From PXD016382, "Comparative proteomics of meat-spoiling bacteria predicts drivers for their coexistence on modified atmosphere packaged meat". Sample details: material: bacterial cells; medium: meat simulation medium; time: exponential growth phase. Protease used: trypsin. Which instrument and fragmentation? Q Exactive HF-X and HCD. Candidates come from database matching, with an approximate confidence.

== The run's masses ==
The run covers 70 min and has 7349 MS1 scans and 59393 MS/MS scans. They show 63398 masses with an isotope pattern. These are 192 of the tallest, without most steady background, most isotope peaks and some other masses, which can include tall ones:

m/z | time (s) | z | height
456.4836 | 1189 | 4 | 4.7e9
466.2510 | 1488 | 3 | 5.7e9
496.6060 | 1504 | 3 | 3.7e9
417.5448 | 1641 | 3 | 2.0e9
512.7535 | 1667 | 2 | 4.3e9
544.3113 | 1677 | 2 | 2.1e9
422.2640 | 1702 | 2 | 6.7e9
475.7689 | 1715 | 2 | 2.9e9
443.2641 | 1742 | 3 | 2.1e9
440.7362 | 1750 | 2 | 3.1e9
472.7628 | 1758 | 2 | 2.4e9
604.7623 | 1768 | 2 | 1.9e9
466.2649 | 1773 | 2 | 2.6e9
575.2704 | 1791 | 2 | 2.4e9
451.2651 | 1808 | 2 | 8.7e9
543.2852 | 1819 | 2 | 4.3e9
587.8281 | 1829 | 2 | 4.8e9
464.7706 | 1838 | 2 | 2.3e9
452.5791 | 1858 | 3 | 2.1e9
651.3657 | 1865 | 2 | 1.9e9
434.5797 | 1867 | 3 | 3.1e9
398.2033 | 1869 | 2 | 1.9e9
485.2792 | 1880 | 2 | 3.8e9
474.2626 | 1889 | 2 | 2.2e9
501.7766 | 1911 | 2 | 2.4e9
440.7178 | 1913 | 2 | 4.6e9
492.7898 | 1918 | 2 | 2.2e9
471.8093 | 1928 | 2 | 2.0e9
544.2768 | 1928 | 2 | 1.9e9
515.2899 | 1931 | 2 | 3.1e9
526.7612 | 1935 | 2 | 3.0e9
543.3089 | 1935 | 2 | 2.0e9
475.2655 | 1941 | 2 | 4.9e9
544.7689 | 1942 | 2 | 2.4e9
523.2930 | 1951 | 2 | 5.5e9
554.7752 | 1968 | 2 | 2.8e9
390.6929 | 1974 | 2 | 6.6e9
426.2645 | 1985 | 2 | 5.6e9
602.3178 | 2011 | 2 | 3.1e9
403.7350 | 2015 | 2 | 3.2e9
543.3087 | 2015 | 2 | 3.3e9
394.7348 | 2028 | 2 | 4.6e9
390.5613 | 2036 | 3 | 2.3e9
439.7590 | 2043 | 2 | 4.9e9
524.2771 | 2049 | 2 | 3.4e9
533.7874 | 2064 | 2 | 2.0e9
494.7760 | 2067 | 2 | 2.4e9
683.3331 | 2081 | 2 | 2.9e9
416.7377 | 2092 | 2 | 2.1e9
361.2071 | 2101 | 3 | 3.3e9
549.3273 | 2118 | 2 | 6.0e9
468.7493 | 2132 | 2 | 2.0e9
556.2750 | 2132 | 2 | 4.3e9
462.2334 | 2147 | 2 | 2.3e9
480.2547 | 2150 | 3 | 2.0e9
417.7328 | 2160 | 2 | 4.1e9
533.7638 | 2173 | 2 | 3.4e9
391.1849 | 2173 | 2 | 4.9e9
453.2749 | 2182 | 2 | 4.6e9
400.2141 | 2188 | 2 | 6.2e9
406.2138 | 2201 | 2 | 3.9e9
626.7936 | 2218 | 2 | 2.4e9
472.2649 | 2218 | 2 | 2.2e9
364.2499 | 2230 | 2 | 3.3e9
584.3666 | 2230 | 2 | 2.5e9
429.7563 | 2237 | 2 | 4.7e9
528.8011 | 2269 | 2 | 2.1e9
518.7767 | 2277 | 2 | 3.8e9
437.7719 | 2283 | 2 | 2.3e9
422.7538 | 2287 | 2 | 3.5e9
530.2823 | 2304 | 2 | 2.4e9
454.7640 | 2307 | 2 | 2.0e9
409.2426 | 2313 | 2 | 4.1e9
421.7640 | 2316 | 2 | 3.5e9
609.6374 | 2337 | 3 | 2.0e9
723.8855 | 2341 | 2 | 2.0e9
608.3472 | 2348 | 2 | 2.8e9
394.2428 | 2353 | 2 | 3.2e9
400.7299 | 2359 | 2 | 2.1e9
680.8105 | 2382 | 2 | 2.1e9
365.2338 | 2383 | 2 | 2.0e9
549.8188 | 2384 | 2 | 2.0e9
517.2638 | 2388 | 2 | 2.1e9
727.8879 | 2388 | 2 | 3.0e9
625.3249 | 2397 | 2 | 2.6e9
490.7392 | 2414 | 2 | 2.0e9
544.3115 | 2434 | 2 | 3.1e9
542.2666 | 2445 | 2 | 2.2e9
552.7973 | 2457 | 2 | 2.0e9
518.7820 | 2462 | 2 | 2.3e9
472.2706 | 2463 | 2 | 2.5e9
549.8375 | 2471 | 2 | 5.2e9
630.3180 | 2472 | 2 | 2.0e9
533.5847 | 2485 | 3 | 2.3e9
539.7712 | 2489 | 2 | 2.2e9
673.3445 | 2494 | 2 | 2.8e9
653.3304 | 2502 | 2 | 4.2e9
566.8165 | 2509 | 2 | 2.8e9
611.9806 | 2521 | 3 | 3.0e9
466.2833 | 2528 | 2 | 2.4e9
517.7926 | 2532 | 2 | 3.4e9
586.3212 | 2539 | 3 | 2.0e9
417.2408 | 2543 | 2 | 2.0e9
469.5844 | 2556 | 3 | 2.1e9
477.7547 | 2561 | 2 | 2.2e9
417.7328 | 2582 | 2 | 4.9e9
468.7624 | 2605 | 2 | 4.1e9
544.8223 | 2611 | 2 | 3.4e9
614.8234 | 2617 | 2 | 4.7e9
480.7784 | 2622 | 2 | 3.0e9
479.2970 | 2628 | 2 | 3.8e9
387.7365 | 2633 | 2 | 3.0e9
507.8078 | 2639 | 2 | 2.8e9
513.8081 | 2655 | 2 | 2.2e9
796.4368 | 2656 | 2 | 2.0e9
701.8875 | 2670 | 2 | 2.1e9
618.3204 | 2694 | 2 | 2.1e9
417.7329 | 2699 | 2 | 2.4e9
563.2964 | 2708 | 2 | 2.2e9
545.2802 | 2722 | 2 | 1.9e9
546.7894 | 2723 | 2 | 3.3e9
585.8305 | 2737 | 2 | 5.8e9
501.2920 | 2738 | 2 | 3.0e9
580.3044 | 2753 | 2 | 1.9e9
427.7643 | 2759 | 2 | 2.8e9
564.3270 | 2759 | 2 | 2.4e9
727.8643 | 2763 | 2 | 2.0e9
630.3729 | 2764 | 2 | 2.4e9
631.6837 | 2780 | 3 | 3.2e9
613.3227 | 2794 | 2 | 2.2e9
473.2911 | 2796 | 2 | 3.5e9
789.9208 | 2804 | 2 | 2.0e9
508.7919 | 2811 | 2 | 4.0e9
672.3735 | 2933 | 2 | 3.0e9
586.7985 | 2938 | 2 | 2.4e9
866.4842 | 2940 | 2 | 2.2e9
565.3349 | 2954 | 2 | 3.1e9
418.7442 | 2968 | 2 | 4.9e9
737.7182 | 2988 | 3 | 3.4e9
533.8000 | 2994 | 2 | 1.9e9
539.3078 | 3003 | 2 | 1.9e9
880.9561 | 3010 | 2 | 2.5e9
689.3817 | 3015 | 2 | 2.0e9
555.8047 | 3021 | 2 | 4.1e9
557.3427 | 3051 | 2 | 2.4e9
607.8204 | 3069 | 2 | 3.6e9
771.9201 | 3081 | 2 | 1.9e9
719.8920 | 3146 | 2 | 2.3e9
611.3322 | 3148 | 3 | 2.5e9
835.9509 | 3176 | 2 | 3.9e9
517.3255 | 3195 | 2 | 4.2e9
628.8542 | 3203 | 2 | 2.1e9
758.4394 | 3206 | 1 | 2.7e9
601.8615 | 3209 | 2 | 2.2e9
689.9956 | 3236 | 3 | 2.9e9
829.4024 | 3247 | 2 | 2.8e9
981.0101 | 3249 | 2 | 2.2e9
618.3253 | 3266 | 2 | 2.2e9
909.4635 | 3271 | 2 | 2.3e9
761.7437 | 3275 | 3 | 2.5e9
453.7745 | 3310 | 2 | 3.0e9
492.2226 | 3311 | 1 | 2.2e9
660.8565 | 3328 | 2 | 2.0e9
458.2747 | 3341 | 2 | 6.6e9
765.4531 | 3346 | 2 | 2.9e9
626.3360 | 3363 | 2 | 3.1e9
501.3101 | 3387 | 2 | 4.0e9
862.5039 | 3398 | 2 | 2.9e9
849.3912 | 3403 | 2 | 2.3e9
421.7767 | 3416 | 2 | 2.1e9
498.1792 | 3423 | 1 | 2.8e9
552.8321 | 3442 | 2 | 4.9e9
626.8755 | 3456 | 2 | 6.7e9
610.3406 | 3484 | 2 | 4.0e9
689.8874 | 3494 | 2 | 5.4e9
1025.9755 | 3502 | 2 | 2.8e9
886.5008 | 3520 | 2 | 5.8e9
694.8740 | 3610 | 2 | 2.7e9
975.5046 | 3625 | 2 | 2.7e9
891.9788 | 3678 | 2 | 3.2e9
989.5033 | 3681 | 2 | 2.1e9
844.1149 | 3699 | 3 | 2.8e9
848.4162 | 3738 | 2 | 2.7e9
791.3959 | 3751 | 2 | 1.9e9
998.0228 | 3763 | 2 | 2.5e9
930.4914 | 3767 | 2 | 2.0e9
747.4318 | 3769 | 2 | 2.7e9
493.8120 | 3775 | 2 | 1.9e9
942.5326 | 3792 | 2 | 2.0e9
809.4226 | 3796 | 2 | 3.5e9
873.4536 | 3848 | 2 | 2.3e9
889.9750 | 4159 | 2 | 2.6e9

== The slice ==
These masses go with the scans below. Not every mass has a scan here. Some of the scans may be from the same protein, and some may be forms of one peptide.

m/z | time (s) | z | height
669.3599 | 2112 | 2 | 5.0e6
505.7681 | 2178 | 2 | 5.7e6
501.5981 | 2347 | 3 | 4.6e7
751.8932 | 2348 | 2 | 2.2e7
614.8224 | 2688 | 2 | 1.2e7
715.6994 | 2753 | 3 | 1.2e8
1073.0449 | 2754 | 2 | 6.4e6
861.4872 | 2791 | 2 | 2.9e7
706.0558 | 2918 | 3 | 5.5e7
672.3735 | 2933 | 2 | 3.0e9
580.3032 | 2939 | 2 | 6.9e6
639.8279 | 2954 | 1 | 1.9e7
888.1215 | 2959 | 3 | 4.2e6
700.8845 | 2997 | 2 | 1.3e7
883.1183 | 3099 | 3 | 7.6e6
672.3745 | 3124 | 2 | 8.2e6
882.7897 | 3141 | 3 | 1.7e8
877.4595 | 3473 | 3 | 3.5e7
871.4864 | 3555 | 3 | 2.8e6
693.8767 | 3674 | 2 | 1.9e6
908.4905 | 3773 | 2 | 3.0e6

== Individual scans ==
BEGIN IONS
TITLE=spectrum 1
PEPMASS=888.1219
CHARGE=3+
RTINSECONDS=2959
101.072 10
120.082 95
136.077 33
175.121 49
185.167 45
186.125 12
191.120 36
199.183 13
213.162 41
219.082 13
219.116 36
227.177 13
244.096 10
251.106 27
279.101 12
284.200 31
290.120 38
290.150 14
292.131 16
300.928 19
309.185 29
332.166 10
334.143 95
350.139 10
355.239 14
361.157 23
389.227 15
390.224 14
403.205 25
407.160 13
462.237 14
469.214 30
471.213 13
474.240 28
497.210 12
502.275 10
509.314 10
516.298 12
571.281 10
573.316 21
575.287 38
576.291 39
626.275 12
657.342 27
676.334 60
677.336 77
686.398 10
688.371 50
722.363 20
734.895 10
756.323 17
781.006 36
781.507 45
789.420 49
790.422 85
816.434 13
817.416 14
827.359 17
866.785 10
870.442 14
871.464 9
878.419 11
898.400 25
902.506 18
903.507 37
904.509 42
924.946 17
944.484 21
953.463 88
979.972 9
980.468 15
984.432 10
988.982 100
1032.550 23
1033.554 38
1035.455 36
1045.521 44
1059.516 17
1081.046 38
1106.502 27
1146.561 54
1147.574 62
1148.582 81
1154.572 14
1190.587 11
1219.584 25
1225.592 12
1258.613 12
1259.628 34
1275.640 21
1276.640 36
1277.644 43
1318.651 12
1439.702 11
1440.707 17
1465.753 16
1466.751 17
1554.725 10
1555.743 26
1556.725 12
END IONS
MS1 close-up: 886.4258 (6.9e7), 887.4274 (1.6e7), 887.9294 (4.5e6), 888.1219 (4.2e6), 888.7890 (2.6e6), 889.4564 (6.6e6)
Best match: none found

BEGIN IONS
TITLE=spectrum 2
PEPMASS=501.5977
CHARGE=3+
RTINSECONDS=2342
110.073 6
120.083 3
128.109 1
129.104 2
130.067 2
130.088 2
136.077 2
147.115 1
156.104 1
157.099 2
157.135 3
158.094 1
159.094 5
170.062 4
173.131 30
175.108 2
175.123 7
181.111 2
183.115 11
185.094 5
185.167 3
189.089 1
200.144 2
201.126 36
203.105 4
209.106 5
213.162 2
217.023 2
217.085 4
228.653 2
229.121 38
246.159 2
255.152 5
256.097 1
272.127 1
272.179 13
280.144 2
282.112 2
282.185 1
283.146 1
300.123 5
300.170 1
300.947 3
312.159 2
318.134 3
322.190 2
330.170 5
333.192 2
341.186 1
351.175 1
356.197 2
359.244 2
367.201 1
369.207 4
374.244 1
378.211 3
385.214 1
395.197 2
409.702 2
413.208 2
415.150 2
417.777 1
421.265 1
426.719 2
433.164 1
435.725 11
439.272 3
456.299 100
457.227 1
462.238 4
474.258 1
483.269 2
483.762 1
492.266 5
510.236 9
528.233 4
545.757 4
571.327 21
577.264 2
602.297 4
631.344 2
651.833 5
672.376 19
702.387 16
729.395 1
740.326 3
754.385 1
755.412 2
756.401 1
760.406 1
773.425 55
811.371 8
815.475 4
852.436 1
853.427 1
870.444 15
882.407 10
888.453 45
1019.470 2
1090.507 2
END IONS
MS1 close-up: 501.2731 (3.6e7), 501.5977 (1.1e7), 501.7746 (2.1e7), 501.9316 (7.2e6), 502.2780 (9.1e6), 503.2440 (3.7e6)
Best match: SLVLAHAAYDETGR (99%)
Annotation: 110.07 [immonium H], 136.08 [immonium Y], 158.09 [y(1)-NH3], 173.13 [a(2)], 175.12 [y(1)], 183.12 [b(2)-H2O], 201.13 [b(2)], 280.14 [internal AHA], 282.19 [b(3)-H2O], 322.19 [internal LAH], 333.19 [y(3)], 421.27 [internal VLAH], 462.24 [y(4)], 510.24 [y(9)^2], 545.76 [y(10)^2], 577.26 [y(5)], 602.30 [y(11)^2], 651.83 [y(12)^2], 740.33 [y(6)], 811.37 [y(7)], 882.41 [y(8)], 1019.47 [y(9)], 1090.51 [y(10)]

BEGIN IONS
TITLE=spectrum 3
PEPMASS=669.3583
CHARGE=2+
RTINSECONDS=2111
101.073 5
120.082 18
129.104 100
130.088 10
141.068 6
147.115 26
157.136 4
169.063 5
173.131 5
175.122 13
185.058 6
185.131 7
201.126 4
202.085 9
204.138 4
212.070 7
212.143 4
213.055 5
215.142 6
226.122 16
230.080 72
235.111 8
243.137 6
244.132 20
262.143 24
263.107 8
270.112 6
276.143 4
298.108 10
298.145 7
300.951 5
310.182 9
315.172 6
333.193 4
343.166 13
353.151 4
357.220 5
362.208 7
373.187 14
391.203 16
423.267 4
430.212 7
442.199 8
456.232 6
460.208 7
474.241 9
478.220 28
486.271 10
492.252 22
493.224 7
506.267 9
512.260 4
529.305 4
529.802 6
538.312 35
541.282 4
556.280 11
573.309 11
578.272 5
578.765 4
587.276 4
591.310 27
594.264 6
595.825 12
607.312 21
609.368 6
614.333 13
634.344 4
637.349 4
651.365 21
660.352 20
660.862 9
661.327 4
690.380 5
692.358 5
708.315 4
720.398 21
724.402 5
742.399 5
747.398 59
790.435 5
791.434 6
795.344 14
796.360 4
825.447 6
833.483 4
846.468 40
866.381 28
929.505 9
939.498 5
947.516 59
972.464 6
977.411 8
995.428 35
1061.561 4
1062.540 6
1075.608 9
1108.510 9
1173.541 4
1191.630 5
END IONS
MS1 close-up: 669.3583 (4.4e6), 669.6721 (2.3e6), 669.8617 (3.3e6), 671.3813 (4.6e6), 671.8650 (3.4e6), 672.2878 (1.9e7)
Best match: FDKTVGVISEDK (99%)
Annotation: 120.08 [immonium F], 129.10 [y(1)-H2O], 130.09 [y(1)-NH3], 147.12 [y(1)], 173.13 [internal TV-CO], 201.13 [internal TV], 235.11 [a(2)], 244.13 [y(2)-H2O], 262.14 [y(2)], 263.11 [b(2)], 357.22 [internal TVGV], 373.19 [b(3)-H2O], 391.20 [b(3)], 460.21 [y(4)-H2O], 474.24 [b(4)-H2O], 478.22 [y(4)], 492.25 [b(4)], 529.31 [y(10)-H2O^2], 529.80 [y(10)-NH3^2], 538.31 [y(10)^2], 573.31 [b(5)-H2O], 595.83 [y(11)^2], 660.35 [parent-H2O^2], 690.38 [y(6)], 846.47 [y(8)], 1075.61 [y(10)]

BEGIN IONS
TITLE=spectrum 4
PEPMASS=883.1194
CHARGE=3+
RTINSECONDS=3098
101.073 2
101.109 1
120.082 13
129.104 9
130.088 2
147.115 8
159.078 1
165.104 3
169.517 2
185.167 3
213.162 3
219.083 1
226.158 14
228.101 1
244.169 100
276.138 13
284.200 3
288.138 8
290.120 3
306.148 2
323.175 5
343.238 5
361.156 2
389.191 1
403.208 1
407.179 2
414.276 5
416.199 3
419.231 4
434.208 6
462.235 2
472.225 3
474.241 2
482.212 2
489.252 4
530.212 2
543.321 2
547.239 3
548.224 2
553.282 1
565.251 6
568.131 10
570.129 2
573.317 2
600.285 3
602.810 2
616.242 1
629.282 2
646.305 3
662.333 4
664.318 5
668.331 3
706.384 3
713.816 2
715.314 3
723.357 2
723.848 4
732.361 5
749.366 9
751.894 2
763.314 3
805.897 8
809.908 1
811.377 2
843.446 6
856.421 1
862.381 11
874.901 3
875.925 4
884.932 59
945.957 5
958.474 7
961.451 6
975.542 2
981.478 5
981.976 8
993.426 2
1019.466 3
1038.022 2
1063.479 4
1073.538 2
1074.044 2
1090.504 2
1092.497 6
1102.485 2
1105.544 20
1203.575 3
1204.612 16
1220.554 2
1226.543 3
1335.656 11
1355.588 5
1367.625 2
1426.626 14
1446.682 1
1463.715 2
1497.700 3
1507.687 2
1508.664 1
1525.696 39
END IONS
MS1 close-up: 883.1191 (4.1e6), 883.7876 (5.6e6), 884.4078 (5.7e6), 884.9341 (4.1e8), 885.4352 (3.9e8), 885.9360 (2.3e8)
Relative to scan 2, the neutral mass is about 1144.57 Da heavier. The peaks in common include that scan's y(4), y(9) and y(10).
Best match: IVAAM[+15.9949]ALAGSEN[+0.9840]SLVLAHAAYDETGR (85%)
Annotation: 185.17 [a(2)], 213.16 [b(2)], 284.20 [b(3)], 462.24 [y(4)], 573.32 [b(6)], 751.89 [y(14)^2], 945.96 [y(18)^2], 981.48 [y(19)^2], 981.98 [y(19)^2 13C], 1019.47 [y(9)], 1038.02 [y(20)^2], 1073.54 [y(21)^2], 1074.04 [y(21)^2 13C], 1090.50 [y(10)]

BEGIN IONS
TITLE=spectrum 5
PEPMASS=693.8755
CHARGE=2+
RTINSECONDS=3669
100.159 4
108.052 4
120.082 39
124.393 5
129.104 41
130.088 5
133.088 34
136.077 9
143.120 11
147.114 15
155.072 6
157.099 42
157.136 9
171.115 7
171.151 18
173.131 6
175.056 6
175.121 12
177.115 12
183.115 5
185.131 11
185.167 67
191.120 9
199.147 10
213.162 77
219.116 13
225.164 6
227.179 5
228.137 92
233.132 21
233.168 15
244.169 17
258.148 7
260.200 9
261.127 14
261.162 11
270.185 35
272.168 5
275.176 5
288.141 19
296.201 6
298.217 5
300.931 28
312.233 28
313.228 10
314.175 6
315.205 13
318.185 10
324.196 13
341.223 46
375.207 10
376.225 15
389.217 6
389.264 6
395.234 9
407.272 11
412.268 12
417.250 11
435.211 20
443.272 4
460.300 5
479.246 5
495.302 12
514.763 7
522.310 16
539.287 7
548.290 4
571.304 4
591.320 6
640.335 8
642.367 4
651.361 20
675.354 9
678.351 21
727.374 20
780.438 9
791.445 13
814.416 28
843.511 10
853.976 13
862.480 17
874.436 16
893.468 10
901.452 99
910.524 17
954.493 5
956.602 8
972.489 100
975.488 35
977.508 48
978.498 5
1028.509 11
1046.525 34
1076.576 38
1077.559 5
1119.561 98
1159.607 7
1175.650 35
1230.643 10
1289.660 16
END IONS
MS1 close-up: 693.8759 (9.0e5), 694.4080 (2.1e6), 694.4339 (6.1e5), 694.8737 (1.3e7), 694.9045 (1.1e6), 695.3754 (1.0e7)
Best match: [+43.0058]-IALATFSTYTQK (90%)
Annotation: 120.08 [immonium F], 129.10 [a(1)], 130.09 [y(1)-NH3], 136.08 [immonium Y], 147.11 [y(1)], 157.10 [b(1)], 228.14 [b(2)], 258.15 [y(2)-NH3], 275.18 [y(2)], 313.23 [a(3)], 341.22 [b(3)], 376.23 [y(3)], 412.27 [b(4)], 479.25 [y(8)-H2O^2], 495.30 [b(5)-H2O], 514.76 [y(9)-H2O^2], 539.29 [y(4)], 571.30 [y(10)-H2O^2], 640.34 [y(5)], 642.37 [b(6)-H2O], 727.37 [y(6)], 874.44 [y(7)], 975.49 [y(8)], 1028.51 [y(9)-H2O], 1046.53 [y(9)], 1159.61 [y(10)], 1230.64 [y(11)]

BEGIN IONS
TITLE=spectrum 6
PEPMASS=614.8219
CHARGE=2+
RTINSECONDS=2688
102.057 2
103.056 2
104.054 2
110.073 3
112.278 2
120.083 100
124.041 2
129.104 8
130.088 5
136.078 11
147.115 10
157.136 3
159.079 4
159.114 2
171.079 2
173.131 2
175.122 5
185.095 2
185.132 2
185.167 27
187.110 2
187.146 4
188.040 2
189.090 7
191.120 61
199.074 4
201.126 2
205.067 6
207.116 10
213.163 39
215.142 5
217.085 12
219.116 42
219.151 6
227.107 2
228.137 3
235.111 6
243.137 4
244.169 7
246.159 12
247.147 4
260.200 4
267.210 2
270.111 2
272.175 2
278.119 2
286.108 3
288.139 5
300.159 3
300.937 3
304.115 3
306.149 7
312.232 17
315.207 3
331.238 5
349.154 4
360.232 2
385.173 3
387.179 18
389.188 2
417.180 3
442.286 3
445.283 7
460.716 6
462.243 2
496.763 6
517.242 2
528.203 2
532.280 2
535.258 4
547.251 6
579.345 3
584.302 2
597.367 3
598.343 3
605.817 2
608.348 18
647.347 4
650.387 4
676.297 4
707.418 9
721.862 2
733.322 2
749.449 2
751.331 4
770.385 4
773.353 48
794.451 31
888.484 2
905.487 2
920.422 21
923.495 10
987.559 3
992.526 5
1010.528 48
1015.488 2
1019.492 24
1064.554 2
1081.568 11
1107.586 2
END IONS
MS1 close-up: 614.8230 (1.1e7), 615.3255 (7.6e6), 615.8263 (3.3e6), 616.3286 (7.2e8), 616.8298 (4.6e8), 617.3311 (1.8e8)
Best match: FASESVYNAIK (99%)
Annotation: 102.06 [immonium E], 120.08 [immonium F], 129.10 [y(1)-H2O], 130.09 [y(1)-NH3], 136.08 [immonium Y], 147.12 [y(1)], 157.14 [internal AI-CO], 159.08 [internal AS], 159.11 [internal SV-CO], 185.13 [internal AI], 187.11 [internal SV], 189.09 [internal SE-CO], 191.12 [a(2)], 199.07 [internal SE-H2O], 217.09 [internal SE], 219.12 [b(2)], 260.20 [y(2)], 278.12 [internal YN], 288.14 [b(3)-H2O], 306.15 [b(3)], 331.24 [y(3)], 349.15 [internal YNA], 417.18 [b(4)-H2O], 445.28 [y(4)], 462.24 [internal YNAI], 496.76 [y(9)-H2O^2], 532.28 [y(10)-H2O^2], 605.82 [parent-H2O^2], 608.35 [y(5)], 707.42 [y(6)], 794.45 [y(7)], 905.49 [y(8)-H2O], 923.50 [y(8)], 992.53 [y(9)-H2O], 1010.53 [y(9)], 1081.57 [y(10)]

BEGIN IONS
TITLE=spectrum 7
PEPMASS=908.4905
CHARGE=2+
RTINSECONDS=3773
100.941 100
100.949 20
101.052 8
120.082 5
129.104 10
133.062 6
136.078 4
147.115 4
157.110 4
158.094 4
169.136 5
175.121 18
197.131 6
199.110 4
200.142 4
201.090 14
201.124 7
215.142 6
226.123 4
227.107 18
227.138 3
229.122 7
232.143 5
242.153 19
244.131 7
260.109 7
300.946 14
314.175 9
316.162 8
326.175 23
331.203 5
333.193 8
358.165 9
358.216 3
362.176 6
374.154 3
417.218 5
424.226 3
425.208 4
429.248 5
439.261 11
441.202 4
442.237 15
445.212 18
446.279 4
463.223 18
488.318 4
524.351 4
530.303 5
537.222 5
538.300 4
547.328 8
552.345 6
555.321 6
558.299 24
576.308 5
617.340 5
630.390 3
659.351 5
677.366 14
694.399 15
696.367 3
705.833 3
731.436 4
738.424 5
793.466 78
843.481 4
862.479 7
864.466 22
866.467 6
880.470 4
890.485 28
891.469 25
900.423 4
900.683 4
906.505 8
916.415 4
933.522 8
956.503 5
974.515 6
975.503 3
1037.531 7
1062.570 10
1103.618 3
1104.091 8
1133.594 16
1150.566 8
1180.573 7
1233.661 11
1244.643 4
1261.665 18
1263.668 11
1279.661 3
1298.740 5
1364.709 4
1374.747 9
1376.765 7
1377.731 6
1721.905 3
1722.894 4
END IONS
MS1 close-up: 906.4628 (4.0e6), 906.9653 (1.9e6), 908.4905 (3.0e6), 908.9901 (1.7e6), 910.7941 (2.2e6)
Best match: AELQIQAEAMTAALVEK (99%)
Annotation: 129.10 [y(1)-H2O], 147.12 [y(1)], 201.09 [b(2)], 314.18 [b(3)], 424.23 [b(4)-H2O], 425.21 [b(4)-NH3], 442.24 [b(4)], 488.32 [y(4)], 538.30 [b(5)-NH3], 555.32 [b(5)], 558.30 [y(11)-H2O^2], 630.39 [y(6)], 731.44 [y(7)], 862.48 [y(8)], 864.47 [y(16)-NH3^2], 933.52 [y(9)], 1062.57 [y(10)], 1133.59 [y(11)], 1244.64 [y(12)-NH3], 1261.67 [y(12)], 1374.75 [y(13)]

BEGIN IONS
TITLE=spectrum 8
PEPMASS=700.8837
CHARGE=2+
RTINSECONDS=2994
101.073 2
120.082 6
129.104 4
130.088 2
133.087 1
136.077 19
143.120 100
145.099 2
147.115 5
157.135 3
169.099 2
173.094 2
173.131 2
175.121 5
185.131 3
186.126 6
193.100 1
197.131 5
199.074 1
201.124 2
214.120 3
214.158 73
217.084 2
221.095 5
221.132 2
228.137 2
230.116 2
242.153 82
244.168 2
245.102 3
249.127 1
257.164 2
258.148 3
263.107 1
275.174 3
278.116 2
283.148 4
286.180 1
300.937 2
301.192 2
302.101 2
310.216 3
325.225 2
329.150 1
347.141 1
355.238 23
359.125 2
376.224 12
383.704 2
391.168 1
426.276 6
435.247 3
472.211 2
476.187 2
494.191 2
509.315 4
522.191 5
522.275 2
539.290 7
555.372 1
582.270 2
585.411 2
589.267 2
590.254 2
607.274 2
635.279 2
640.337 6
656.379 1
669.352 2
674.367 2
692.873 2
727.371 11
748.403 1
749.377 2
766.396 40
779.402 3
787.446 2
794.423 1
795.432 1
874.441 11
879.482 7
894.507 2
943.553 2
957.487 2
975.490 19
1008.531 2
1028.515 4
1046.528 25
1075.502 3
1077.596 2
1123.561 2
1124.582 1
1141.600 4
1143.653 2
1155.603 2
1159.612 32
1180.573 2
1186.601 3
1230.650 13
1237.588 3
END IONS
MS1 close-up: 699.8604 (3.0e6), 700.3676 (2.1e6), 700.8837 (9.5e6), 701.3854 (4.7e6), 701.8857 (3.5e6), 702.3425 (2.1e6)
Against scan 5, the neutral mass is about 14.02 Da heavier. Recurring here: scan 5's y(4), y(5), y(6), y(7), y(8), y(9), y(10) and y(11). Shifted by that mass: scan 5's b(2) to 242.15, b(3) to 355.24, b(4) to 426.28.
Best match: [+57.0215]-IALATFSTYTQK (80%)
Annotation: 101.07 [immonium Q], 120.08 [immonium F], 129.10 [y(1)-H2O], 130.09 [y(1)-NH3], 136.08 [immonium Y], 143.12 [a(1)], 145.10 [internal AT-CO], 147.12 [y(1)], 157.14 [internal AL-CO], 173.09 [internal AT], 185.13 [internal AL], 214.16 [a(2)], 221.13 [internal TF-CO], 230.12 [internal TQ], 242.15 [b(2)], 249.13 [internal TF], 257.16 [y(2)-H2O], 258.15 [y(2)-NH3], 275.17 [y(2)], 286.18 [internal LAT], 355.24 [b(3)], 376.22 [y(3)], 426.28 [b(4)], 509.32 [b(5)-H2O], 539.29 [y(4)], 640.34 [y(5)], 656.38 [b(6)-H2O], 727.37 [y(6)], 874.44 [y(7)], 957.49 [y(8)-H2O], 975.49 [y(8)], 1028.52 [y(9)-H2O], 1046.53 [y(9)], 1141.60 [y(10)-H2O], 1159.61 [y(10)], 1230.65 [y(11)]

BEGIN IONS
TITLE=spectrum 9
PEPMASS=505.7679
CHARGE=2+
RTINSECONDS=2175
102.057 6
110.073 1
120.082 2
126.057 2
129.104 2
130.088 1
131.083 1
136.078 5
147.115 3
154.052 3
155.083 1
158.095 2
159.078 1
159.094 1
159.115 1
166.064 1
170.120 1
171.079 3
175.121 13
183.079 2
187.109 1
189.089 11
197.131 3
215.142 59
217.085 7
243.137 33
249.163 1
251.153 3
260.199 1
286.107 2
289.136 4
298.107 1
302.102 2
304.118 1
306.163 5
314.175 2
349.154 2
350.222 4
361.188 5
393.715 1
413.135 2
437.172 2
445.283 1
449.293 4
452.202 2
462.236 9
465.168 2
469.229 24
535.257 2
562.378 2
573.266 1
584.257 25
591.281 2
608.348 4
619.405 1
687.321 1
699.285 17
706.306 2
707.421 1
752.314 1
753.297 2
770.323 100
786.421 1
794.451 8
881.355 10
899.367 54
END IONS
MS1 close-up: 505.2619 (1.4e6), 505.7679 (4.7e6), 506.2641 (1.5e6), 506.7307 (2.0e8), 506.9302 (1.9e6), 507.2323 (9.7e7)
Relative to scan 6, this peptide measures about 218.11 Da lighter. Shared peaks include that scan's y(1), y(2), y(4), y(5), y(6) and y(7).
Best match: SESVYNAIK (90%)
Annotation: 102.06 [immonium E], 129.10 [y(1)-H2O], 130.09 [y(1)-NH3], 136.08 [immonium Y], 147.12 [y(1)], 189.09 [a(2)], 217.09 [b(2)], 260.20 [y(2)], 286.11 [b(3)-H2O], 304.12 [b(3)], 445.28 [y(4)], 608.35 [y(5)], 707.42 [y(6)], 794.45 [y(7)]

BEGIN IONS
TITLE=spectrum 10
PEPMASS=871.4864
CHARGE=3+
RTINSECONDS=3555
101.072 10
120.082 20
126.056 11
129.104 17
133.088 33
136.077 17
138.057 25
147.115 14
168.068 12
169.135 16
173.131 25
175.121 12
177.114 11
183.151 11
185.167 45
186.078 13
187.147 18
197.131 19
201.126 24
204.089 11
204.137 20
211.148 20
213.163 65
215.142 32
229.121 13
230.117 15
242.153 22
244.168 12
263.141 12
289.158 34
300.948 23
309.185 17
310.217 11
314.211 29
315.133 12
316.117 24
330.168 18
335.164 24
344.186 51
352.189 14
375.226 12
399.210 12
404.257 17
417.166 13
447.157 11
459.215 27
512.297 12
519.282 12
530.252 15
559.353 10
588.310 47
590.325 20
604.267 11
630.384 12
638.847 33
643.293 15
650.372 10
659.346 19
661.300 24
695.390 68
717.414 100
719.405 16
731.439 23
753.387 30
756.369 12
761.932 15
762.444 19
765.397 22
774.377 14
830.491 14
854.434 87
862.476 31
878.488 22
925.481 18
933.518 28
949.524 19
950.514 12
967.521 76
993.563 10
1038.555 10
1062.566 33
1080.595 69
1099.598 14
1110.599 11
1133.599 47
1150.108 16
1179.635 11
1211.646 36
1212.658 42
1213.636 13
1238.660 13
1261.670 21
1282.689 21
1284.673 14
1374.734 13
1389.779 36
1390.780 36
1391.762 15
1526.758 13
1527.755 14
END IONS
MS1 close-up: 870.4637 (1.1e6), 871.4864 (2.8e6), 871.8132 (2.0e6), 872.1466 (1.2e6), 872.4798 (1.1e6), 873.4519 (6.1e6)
Against scan 7, this peptide measures about 796.47 Da heavier. The peaks in common include scan 7's y(6), y(7), y(8), y(9), y(10), y(11), y(12) and y(13).
Best match: VLTPEEKAELQIQAEAMTAALVEK (90%)
Annotation: 101.07 [immonium Q], 129.10 [y(1)-H2O], 147.12 [y(1)], 185.17 [a(2)], 213.16 [b(2)], 314.21 [b(3)], 375.23 [y(3)], 559.35 [y(5)], 630.38 [y(6)], 731.44 [y(7)], 862.48 [y(8)], 933.52 [y(9)], 1062.57 [y(10)], 1110.60 [b(10)], 1133.60 [y(11)], 1150.11 [y(21)^2], 1238.66 [b(11)], 1261.67 [y(12)], 1374.73 [y(13)]

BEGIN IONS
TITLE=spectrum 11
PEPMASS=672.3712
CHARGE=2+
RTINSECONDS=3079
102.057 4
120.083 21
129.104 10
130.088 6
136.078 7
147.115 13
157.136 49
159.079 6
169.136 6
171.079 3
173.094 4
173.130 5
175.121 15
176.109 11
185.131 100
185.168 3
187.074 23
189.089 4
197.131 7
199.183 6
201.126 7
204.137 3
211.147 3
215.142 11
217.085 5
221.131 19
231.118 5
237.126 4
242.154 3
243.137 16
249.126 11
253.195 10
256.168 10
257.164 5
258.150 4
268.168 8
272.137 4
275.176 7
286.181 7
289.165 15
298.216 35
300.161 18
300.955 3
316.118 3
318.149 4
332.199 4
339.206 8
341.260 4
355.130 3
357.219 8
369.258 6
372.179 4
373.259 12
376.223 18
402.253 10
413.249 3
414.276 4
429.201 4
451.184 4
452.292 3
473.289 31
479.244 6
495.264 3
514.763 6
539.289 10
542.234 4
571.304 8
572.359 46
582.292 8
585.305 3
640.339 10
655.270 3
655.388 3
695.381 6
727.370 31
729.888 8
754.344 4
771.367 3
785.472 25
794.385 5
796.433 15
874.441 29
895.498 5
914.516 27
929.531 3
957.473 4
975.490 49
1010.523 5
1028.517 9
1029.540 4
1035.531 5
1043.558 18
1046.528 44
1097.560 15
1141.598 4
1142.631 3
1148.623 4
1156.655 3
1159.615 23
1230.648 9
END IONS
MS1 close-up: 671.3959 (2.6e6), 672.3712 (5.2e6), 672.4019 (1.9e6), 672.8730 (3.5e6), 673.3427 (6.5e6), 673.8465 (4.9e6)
Relative to scan 5, this peptide measures about 43.01 Da lighter. Shared peaks include scan 5's y(4), y(5), y(6), y(7), y(8), y(9), y(10) and y(11). Moved by the same mass: scan 5's b(2) to 185.13, b(3) to 298.22, b(4) to 369.26.
Best match: IALATFSTYTQK (99%)
Annotation: 120.08 [immonium F], 129.10 [y(1)-H2O], 130.09 [y(1)-NH3], 136.08 [immonium Y], 147.12 [y(1)], 157.14 [a(2)], 171.08 [internal ST-H2O], 173.09 [internal AT], 185.13 [b(2)], 189.09 [internal ST], 256.17 [internal ALA], 257.16 [y(2)-H2O], 258.15 [y(2)-NH3], 268.17 [internal LAT-H2O], 275.18 [y(2)], 286.18 [internal LAT], 298.22 [b(3)], 341.26 [a(4)], 357.22 [internal ALAT], 369.26 [b(4)], 376.22 [y(3)], 452.29 [b(5)-H2O], 479.24 [y(8)-H2O^2], 514.76 [y(9)-H2O^2], 539.29 [y(4)], 571.30 [y(10)-H2O^2], 640.34 [y(5)], 727.37 [y(6)], 874.44 [y(7)], 957.47 [y(8)-H2O], 975.49 [y(8)], 1028.52 [y(9)-H2O], 1046.53 [y(9)], 1141.60 [y(10)-H2O], 1159.62 [y(10)], 1230.65 [y(11)]
Another precursor seems to contribute: FTSDVTLSYQGK, charge 2, m/z 673.34; its peaks: 204.14 [y(2)], 249.13 [b(2)], 332.20 [y(3)], 495.26 [y(4)], 582.29 [y(5)], 695.38 [y(6)], 796.43 [y(7)], 895.50 [y(8)], 1010.52 [y(9)], 1097.56 [y(10)]

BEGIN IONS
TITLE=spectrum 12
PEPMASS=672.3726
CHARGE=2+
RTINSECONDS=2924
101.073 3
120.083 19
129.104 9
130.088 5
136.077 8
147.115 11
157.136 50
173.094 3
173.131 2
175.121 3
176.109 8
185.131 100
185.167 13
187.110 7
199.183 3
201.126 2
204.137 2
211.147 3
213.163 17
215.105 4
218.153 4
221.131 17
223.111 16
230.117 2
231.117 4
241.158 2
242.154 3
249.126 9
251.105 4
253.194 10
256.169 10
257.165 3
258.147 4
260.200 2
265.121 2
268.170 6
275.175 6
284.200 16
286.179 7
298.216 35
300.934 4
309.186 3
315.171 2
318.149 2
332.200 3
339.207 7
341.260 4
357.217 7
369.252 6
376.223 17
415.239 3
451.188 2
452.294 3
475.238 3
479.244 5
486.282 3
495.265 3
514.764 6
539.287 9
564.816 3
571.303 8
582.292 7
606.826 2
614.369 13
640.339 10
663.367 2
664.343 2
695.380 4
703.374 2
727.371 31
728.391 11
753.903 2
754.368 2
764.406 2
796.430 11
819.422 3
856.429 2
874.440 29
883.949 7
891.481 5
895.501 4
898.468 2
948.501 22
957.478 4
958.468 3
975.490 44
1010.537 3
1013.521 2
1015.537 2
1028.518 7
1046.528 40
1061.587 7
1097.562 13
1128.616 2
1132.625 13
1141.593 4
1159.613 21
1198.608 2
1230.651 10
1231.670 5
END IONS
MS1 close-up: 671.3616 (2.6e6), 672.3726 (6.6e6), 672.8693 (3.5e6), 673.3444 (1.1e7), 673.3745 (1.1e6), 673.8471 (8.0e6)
The same precursor as scan 11, but 3 min earlier. Shared peaks include scan 11's y(4), y(5), y(6), y(7), y(8), y(9), y(10) and y(11).
Best match: IALATFSTYTQK (99%)
Annotation: 101.07 [immonium Q], 120.08 [immonium F], 129.10 [y(1)-H2O], 130.09 [y(1)-NH3], 136.08 [immonium Y], 147.12 [y(1)], 157.14 [a(2)], 173.09 [internal AT], 185.13 [b(2)], 230.12 [internal TQ], 256.17 [internal ALA], 257.17 [y(2)-H2O], 258.15 [y(2)-NH3], 265.12 [internal TY], 268.17 [internal LAT-H2O], 275.18 [y(2)], 286.18 [internal LAT], 298.22 [b(3)], 341.26 [a(4)], 357.22 [internal ALAT], 369.25 [b(4)], 376.22 [y(3)], 452.29 [b(5)-H2O], 479.24 [y(8)-H2O^2], 514.76 [y(9)-H2O^2], 539.29 [y(4)], 571.30 [y(10)-H2O^2], 606.83 [y(11)-H2O^2], 640.34 [y(5)], 663.37 [parent-H2O^2], 727.37 [y(6)], 856.43 [y(7)-H2O], 874.44 [y(7)], 957.48 [y(8)-H2O], 958.47 [y(8)-NH3], 975.49 [y(8)], 1028.52 [y(9)-H2O], 1046.53 [y(9)], 1141.59 [y(10)-H2O], 1159.61 [y(10)], 1230.65 [y(11)]
Another precursor seems to contribute: FTSDVTLSYQGK, charge 2, m/z 673.34; its peaks: 204.14 [y(2)], 249.13 [b(2)], 451.19 [b(4)], 495.27 [y(4)], 582.29 [y(5)], 695.38 [y(6)], 796.43 [y(7)], 895.50 [y(8)], 1097.56 [y(10)], 1198.61 [y(11)]

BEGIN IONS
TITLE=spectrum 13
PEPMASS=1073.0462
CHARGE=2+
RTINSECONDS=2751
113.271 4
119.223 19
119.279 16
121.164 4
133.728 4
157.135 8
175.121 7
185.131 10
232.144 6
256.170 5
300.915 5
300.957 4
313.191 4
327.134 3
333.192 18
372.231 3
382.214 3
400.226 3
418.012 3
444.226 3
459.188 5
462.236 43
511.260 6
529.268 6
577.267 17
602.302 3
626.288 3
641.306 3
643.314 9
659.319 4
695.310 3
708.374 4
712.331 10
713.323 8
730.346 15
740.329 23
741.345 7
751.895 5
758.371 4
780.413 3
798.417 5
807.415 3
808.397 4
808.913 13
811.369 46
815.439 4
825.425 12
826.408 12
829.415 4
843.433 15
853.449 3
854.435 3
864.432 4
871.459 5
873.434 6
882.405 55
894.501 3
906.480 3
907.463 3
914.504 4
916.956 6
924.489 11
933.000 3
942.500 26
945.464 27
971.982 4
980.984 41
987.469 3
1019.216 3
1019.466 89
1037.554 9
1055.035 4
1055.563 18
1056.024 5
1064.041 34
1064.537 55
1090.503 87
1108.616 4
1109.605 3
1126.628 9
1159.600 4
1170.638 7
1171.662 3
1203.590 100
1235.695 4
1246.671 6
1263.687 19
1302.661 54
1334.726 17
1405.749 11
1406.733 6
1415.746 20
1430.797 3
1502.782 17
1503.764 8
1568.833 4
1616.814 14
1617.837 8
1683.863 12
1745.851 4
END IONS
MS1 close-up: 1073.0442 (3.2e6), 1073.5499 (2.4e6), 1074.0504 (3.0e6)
Against scan 2, the neutral mass is about 642.31 Da heavier. Shared peaks include scan 2's y(4), y(5), y(6), y(7), y(8), y(9), y(10) and y(11)^2. Shifted by that mass: that scan's b(2) to 843.43 (b(9) here).
Best match: ALAGSENSLVLAHAAYDETGR (99%)
Annotation: 157.14 [a(2)], 175.12 [y(1)], 185.13 [b(2)], 232.14 [y(2)], 256.17 [b(3)], 313.19 [b(4)], 333.19 [y(3)], 372.23 [a(5)], 382.21 [b(5)-H2O], 400.23 [b(5)], 444.23 [y(4)-H2O], 462.24 [y(4)], 511.26 [b(6)-H2O], 529.27 [b(6)], 577.27 [y(5)], 602.30 [y(11)^2], 626.29 [b(7)-NH3], 643.31 [b(7)], 708.37 [y(13)^2], 712.33 [b(8)-H2O], 713.32 [b(8)-NH3], 730.35 [b(8)], 740.33 [y(6)], 751.90 [y(14)^2], 808.91 [y(15)^2], 811.37 [y(7)], 815.44 [a(9)], 825.43 [b(9)-H2O], 826.41 [b(9)-NH3], 843.43 [b(9)], 864.43 [y(16)-H2O^2], 873.43 [y(16)^2], 882.41 [y(8)], 914.50 [a(10)], 916.96 [y(17)^2], 924.49 [b(10)-H2O], 942.50 [b(10)], 945.46 [y(18)^2], 971.98 [y(19)-H2O^2], 980.98 [y(19)^2], 1019.47 [y(9)], 1064.04 [parent-H2O^2], 1064.54 [parent-NH3^2], 1090.50 [y(10)], 1108.62 [b(12)-H2O], 1109.61 [b(12)-NH3], 1126.63 [b(12)], 1203.59 [y(11)], 1235.70 [a(13)], 1246.67 [b(13)-NH3], 1263.69 [b(13)], 1302.66 [y(12)], 1334.73 [b(14)], 1405.75 [b(15)], 1415.75 [y(13)], 1502.78 [y(14)], 1568.83 [b(16)], 1616.81 [y(15)], 1683.86 [b(17)], 1745.85 [y(16)]

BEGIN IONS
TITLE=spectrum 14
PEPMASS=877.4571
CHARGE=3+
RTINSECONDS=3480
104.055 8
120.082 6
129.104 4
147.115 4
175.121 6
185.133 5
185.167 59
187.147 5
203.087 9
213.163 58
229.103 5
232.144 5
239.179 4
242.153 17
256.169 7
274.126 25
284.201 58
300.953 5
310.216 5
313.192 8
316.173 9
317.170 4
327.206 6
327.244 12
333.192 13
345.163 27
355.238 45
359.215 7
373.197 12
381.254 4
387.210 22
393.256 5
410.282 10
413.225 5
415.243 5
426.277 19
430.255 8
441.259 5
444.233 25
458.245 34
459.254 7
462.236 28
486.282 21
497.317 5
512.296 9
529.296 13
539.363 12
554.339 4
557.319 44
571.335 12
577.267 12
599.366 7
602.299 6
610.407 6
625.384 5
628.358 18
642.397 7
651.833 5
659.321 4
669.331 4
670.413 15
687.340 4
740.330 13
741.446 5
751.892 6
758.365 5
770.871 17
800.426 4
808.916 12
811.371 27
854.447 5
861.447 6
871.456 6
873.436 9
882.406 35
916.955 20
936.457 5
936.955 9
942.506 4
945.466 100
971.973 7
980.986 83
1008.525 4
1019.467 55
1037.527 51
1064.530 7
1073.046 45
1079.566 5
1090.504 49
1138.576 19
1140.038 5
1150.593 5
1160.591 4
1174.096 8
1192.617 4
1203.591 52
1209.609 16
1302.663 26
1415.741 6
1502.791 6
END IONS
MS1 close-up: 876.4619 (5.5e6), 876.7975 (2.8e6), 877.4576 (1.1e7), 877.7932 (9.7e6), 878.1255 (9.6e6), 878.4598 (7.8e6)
Against scan 13, the neutral mass is about 485.27 Da heavier. Recurring here: scan 13's y(13), y(14), y(14)^2, y(15)^2, y(16)^2, y(17)^2, y(18)^2 and y(19)^2. Shifted by that mass: that scan's b(3) to 741.45 (b(8) here).
Best match: IVAAMALAGSENSLVLAHAAYDETGR (99%)
Annotation: 104.06 [immonium M], 175.12 [y(1)], 185.13 [internal AL], 185.17 [a(2)], 203.09 [internal AM], 213.16 [b(2)], 232.14 [y(2)], 242.15 [internal VAA], 256.17 [internal ALA], 274.13 [internal AAM], 284.20 [b(3)], 313.19 [internal ALAG], 316.17 [internal MAL], 327.24 [a(4)], 333.19 [y(3)], 345.16 [internal AAMA], 355.24 [b(4)], 373.20 [internal VAAM], 387.21 [internal AMAL], 462.24 [y(4)], 486.28 [b(5)], 557.32 [b(6)], 577.27 [y(5)], 602.30 [y(11)^2], 651.83 [y(12)^2], 740.33 [y(6)], 741.45 [b(8)], 751.89 [y(14)^2], 808.92 [y(15)^2], 811.37 [y(7)], 871.46 [parent-H2O^3], 873.44 [y(16)^2], 882.41 [y(8)], 916.96 [y(17)^2], 936.46 [y(18)-H2O^2], 936.96 [y(18)-NH3^2], 945.47 [y(18)^2], 971.97 [y(19)-H2O^2], 980.99 [y(19)^2], 1019.47 [y(9)], 1037.53 [y(20)^2], 1064.53 [y(21)-NH3^2], 1073.05 [y(21)^2], 1090.50 [y(10)], 1138.58 [y(22)^2], 1174.10 [y(23)^2], 1203.59 [y(11)], 1209.61 [y(24)^2], 1302.66 [y(12)], 1415.74 [y(13)], 1502.79 [y(14)]

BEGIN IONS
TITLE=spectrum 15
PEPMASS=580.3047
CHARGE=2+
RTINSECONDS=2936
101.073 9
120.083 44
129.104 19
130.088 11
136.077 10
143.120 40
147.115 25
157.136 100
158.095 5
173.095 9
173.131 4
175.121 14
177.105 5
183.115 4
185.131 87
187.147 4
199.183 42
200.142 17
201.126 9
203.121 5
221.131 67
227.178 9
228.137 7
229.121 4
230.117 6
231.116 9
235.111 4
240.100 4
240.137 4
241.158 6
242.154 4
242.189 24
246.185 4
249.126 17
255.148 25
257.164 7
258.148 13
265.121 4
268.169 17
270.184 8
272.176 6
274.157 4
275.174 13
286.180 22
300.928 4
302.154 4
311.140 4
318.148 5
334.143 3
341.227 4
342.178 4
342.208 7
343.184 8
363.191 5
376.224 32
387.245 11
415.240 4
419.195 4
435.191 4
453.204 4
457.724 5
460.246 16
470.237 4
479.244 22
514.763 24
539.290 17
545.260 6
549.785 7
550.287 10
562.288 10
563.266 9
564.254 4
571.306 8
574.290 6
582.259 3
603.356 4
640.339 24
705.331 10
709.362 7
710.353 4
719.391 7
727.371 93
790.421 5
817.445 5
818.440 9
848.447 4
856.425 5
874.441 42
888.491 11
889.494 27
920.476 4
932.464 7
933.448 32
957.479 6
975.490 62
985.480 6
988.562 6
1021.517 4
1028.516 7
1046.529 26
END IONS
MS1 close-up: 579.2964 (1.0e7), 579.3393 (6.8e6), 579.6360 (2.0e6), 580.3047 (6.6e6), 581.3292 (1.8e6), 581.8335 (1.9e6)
Relative to scan 11, the neutral mass is about 184.13 Da lighter. Shared peaks include scan 11's y(2), y(3), y(4), y(5), y(6), y(7), y(8) and y(9).
Best match: LATFSTYTQK (90%)
Annotation: 101.07 [immonium Q], 120.08 [immonium F], 129.10 [y(1)-H2O], 130.09 [y(1)-NH3], 136.08 [immonium Y], 147.12 [y(1)], 157.14 [a(2)], 173.10 [internal AT], 185.13 [b(2)], 221.13 [internal TF-CO], 230.12 [internal TQ], 231.12 [internal TF-H2O], 235.11 [internal FS], 249.13 [internal TF], 257.16 [y(2)-H2O], 258.15 [y(2)-NH3], 265.12 [internal TY], 268.17 [b(3)-H2O], 275.17 [y(2)], 286.18 [b(3)], 376.22 [y(3)], 415.24 [b(4)-H2O], 453.20 [internal STYT], 479.24 [y(8)-H2O^2], 514.76 [y(9)-H2O^2], 539.29 [y(4)], 571.31 [parent-H2O^2], 640.34 [y(5)], 709.36 [y(6)-H2O], 727.37 [y(6)], 856.43 [y(7)-H2O], 874.44 [y(7)], 957.48 [y(8)-H2O], 975.49 [y(8)], 1028.52 [y(9)-H2O], 1046.53 [y(9)]

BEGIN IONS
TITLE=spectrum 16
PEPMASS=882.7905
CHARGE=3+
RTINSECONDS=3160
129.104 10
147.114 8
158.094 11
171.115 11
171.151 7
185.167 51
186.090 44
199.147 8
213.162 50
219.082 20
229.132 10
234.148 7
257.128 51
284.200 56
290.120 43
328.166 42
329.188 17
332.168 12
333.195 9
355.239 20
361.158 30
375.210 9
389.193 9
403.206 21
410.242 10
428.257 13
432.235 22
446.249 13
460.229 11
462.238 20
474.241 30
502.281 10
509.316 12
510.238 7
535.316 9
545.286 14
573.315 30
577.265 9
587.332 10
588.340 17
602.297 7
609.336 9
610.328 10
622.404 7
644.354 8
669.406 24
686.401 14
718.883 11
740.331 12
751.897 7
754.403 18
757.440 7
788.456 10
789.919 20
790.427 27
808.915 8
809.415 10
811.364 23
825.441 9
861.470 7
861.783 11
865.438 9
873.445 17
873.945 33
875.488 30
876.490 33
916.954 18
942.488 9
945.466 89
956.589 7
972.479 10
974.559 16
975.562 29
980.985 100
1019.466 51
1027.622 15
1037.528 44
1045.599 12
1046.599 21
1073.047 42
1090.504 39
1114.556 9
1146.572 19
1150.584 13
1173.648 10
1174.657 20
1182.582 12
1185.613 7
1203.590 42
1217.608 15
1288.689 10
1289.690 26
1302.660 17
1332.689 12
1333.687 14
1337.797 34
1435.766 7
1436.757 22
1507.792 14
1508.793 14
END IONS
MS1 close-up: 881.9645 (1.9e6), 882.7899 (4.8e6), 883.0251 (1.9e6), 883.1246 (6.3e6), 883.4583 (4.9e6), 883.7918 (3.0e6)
Relative to scan 4, the neutral mass is about 0.99 Da lighter. The peaks in common include that scan's b(2), b(3), b(6), y(4), y(9), y(10) and y(14)^2. Moved by the same mass, divided by the ion's charge: scan 4's y(18)^2 to 945.47, y(19)^2 to 980.99, y(20)^2 to 1037.53, y(21)^2 to 1073.05.
Best match: IVAAM[+15.9949]ALAGSENSLVLAHAAYDETGR (99%)
Annotation: 158.09 [y(1)-NH3], 171.12 [internal VA], 185.17 [a(2)], 213.16 [b(2)], 219.08 [internal AM[+15.9949]], 284.20 [b(3)], 290.12 [internal AAM[+15.9949]], 329.19 [internal LAGS], 332.17 [internal M[+15.9949]AL], 333.20 [y(3)], 355.24 [b(4)], 361.16 [internal AAM[+15.9949]A], 389.19 [internal VAAM[+15.9949]], 403.21 [internal AM[+15.9949]AL], 462.24 [y(4)], 502.28 [b(5)], 509.32 [b(6)-CH4SO], 510.24 [y(9)^2], 573.32 [b(6)], 577.27 [y(5)], 602.30 [y(11)^2], 622.40 [b(7)-CH4SO], 686.40 [b(7)], 740.33 [y(6)], 751.90 [y(14)^2], 757.44 [b(8)], 808.92 [y(15)^2], 809.42 [y(15)^2 13C], 811.36 [y(7)], 873.45 [y(16)^2], 873.95 [y(16)^2 13C], 916.95 [y(17)^2], 945.47 [y(18)^2], 972.48 [y(19)-NH3^2], 980.99 [y(19)^2], 1019.47 [y(9)], 1037.53 [y(20)^2], 1073.05 [y(21)^2], 1090.50 [y(10)], 1146.57 [y(22)^2], 1203.59 [y(11)], 1217.61 [y(24)^2], 1302.66 [y(12)]
Another precursor seems to contribute: VVTGAPNVAEGQLVVLAK, charge 2, m/z 883.02; its peaks: 147.11 [y(1)], 199.15 [b(2)], 428.26 [b(5)], 956.59 [y(9)], 1027.62 [y(10)], 1337.80 [y(13)]

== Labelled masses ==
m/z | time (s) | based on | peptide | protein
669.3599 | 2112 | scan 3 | FDKTVGVISEDK | adhE
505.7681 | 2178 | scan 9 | SESVYNAIK | adhE
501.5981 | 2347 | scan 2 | SLVLAHAAYDETGR | adhE
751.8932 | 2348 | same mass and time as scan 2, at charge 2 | SLVLAHAAYDETGR | adhE
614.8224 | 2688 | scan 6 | FASESVYNAIK | adhE
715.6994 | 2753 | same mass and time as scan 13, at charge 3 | ALAGSENSLVLAHAAYDETGR | adhE
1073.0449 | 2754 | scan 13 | ALAGSENSLVLAHAAYDETGR | adhE
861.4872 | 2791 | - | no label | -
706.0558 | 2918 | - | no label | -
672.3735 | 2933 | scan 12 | IALATFSTYTQK | adhE
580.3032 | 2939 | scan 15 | LATFSTYTQK | adhE
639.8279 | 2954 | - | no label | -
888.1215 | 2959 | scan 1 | no label | -
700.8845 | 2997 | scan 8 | [+57.0215]-IALATFSTYTQK (uncertain) | adhE, if the peptide is right
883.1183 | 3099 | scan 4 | IVAAM[+15.9949]ALAGSEN[+0.9840]SLVLAHAAYDETGR | adhE
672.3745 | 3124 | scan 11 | IALATFSTYTQK | adhE
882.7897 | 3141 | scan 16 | IVAAM[+15.9949]ALAGSENSLVLAHAAYDETGR | adhE
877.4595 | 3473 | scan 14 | IVAAMALAGSENSLVLAHAAYDETGR | adhE
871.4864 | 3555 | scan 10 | VLTPEEKAELQIQAEAMTAALVEK | adhE
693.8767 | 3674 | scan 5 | [+43.0058]-IALATFSTYTQK | adhE
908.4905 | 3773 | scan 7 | AELQIQAEAMTAALVEK | adhE

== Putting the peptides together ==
- Scans 2, 3, 4, 5, 6, 7, 9, 10, 11, 12, 13, 14, 15 and 16: 10 peptides of Aldehyde-alcohol dehydrogenase (adhE, A0A9Q3SXY5). These scans cover residues 13-36, 39-50, 55-80 and 92-114 of its 900 residues. Scan 8 may belong here too.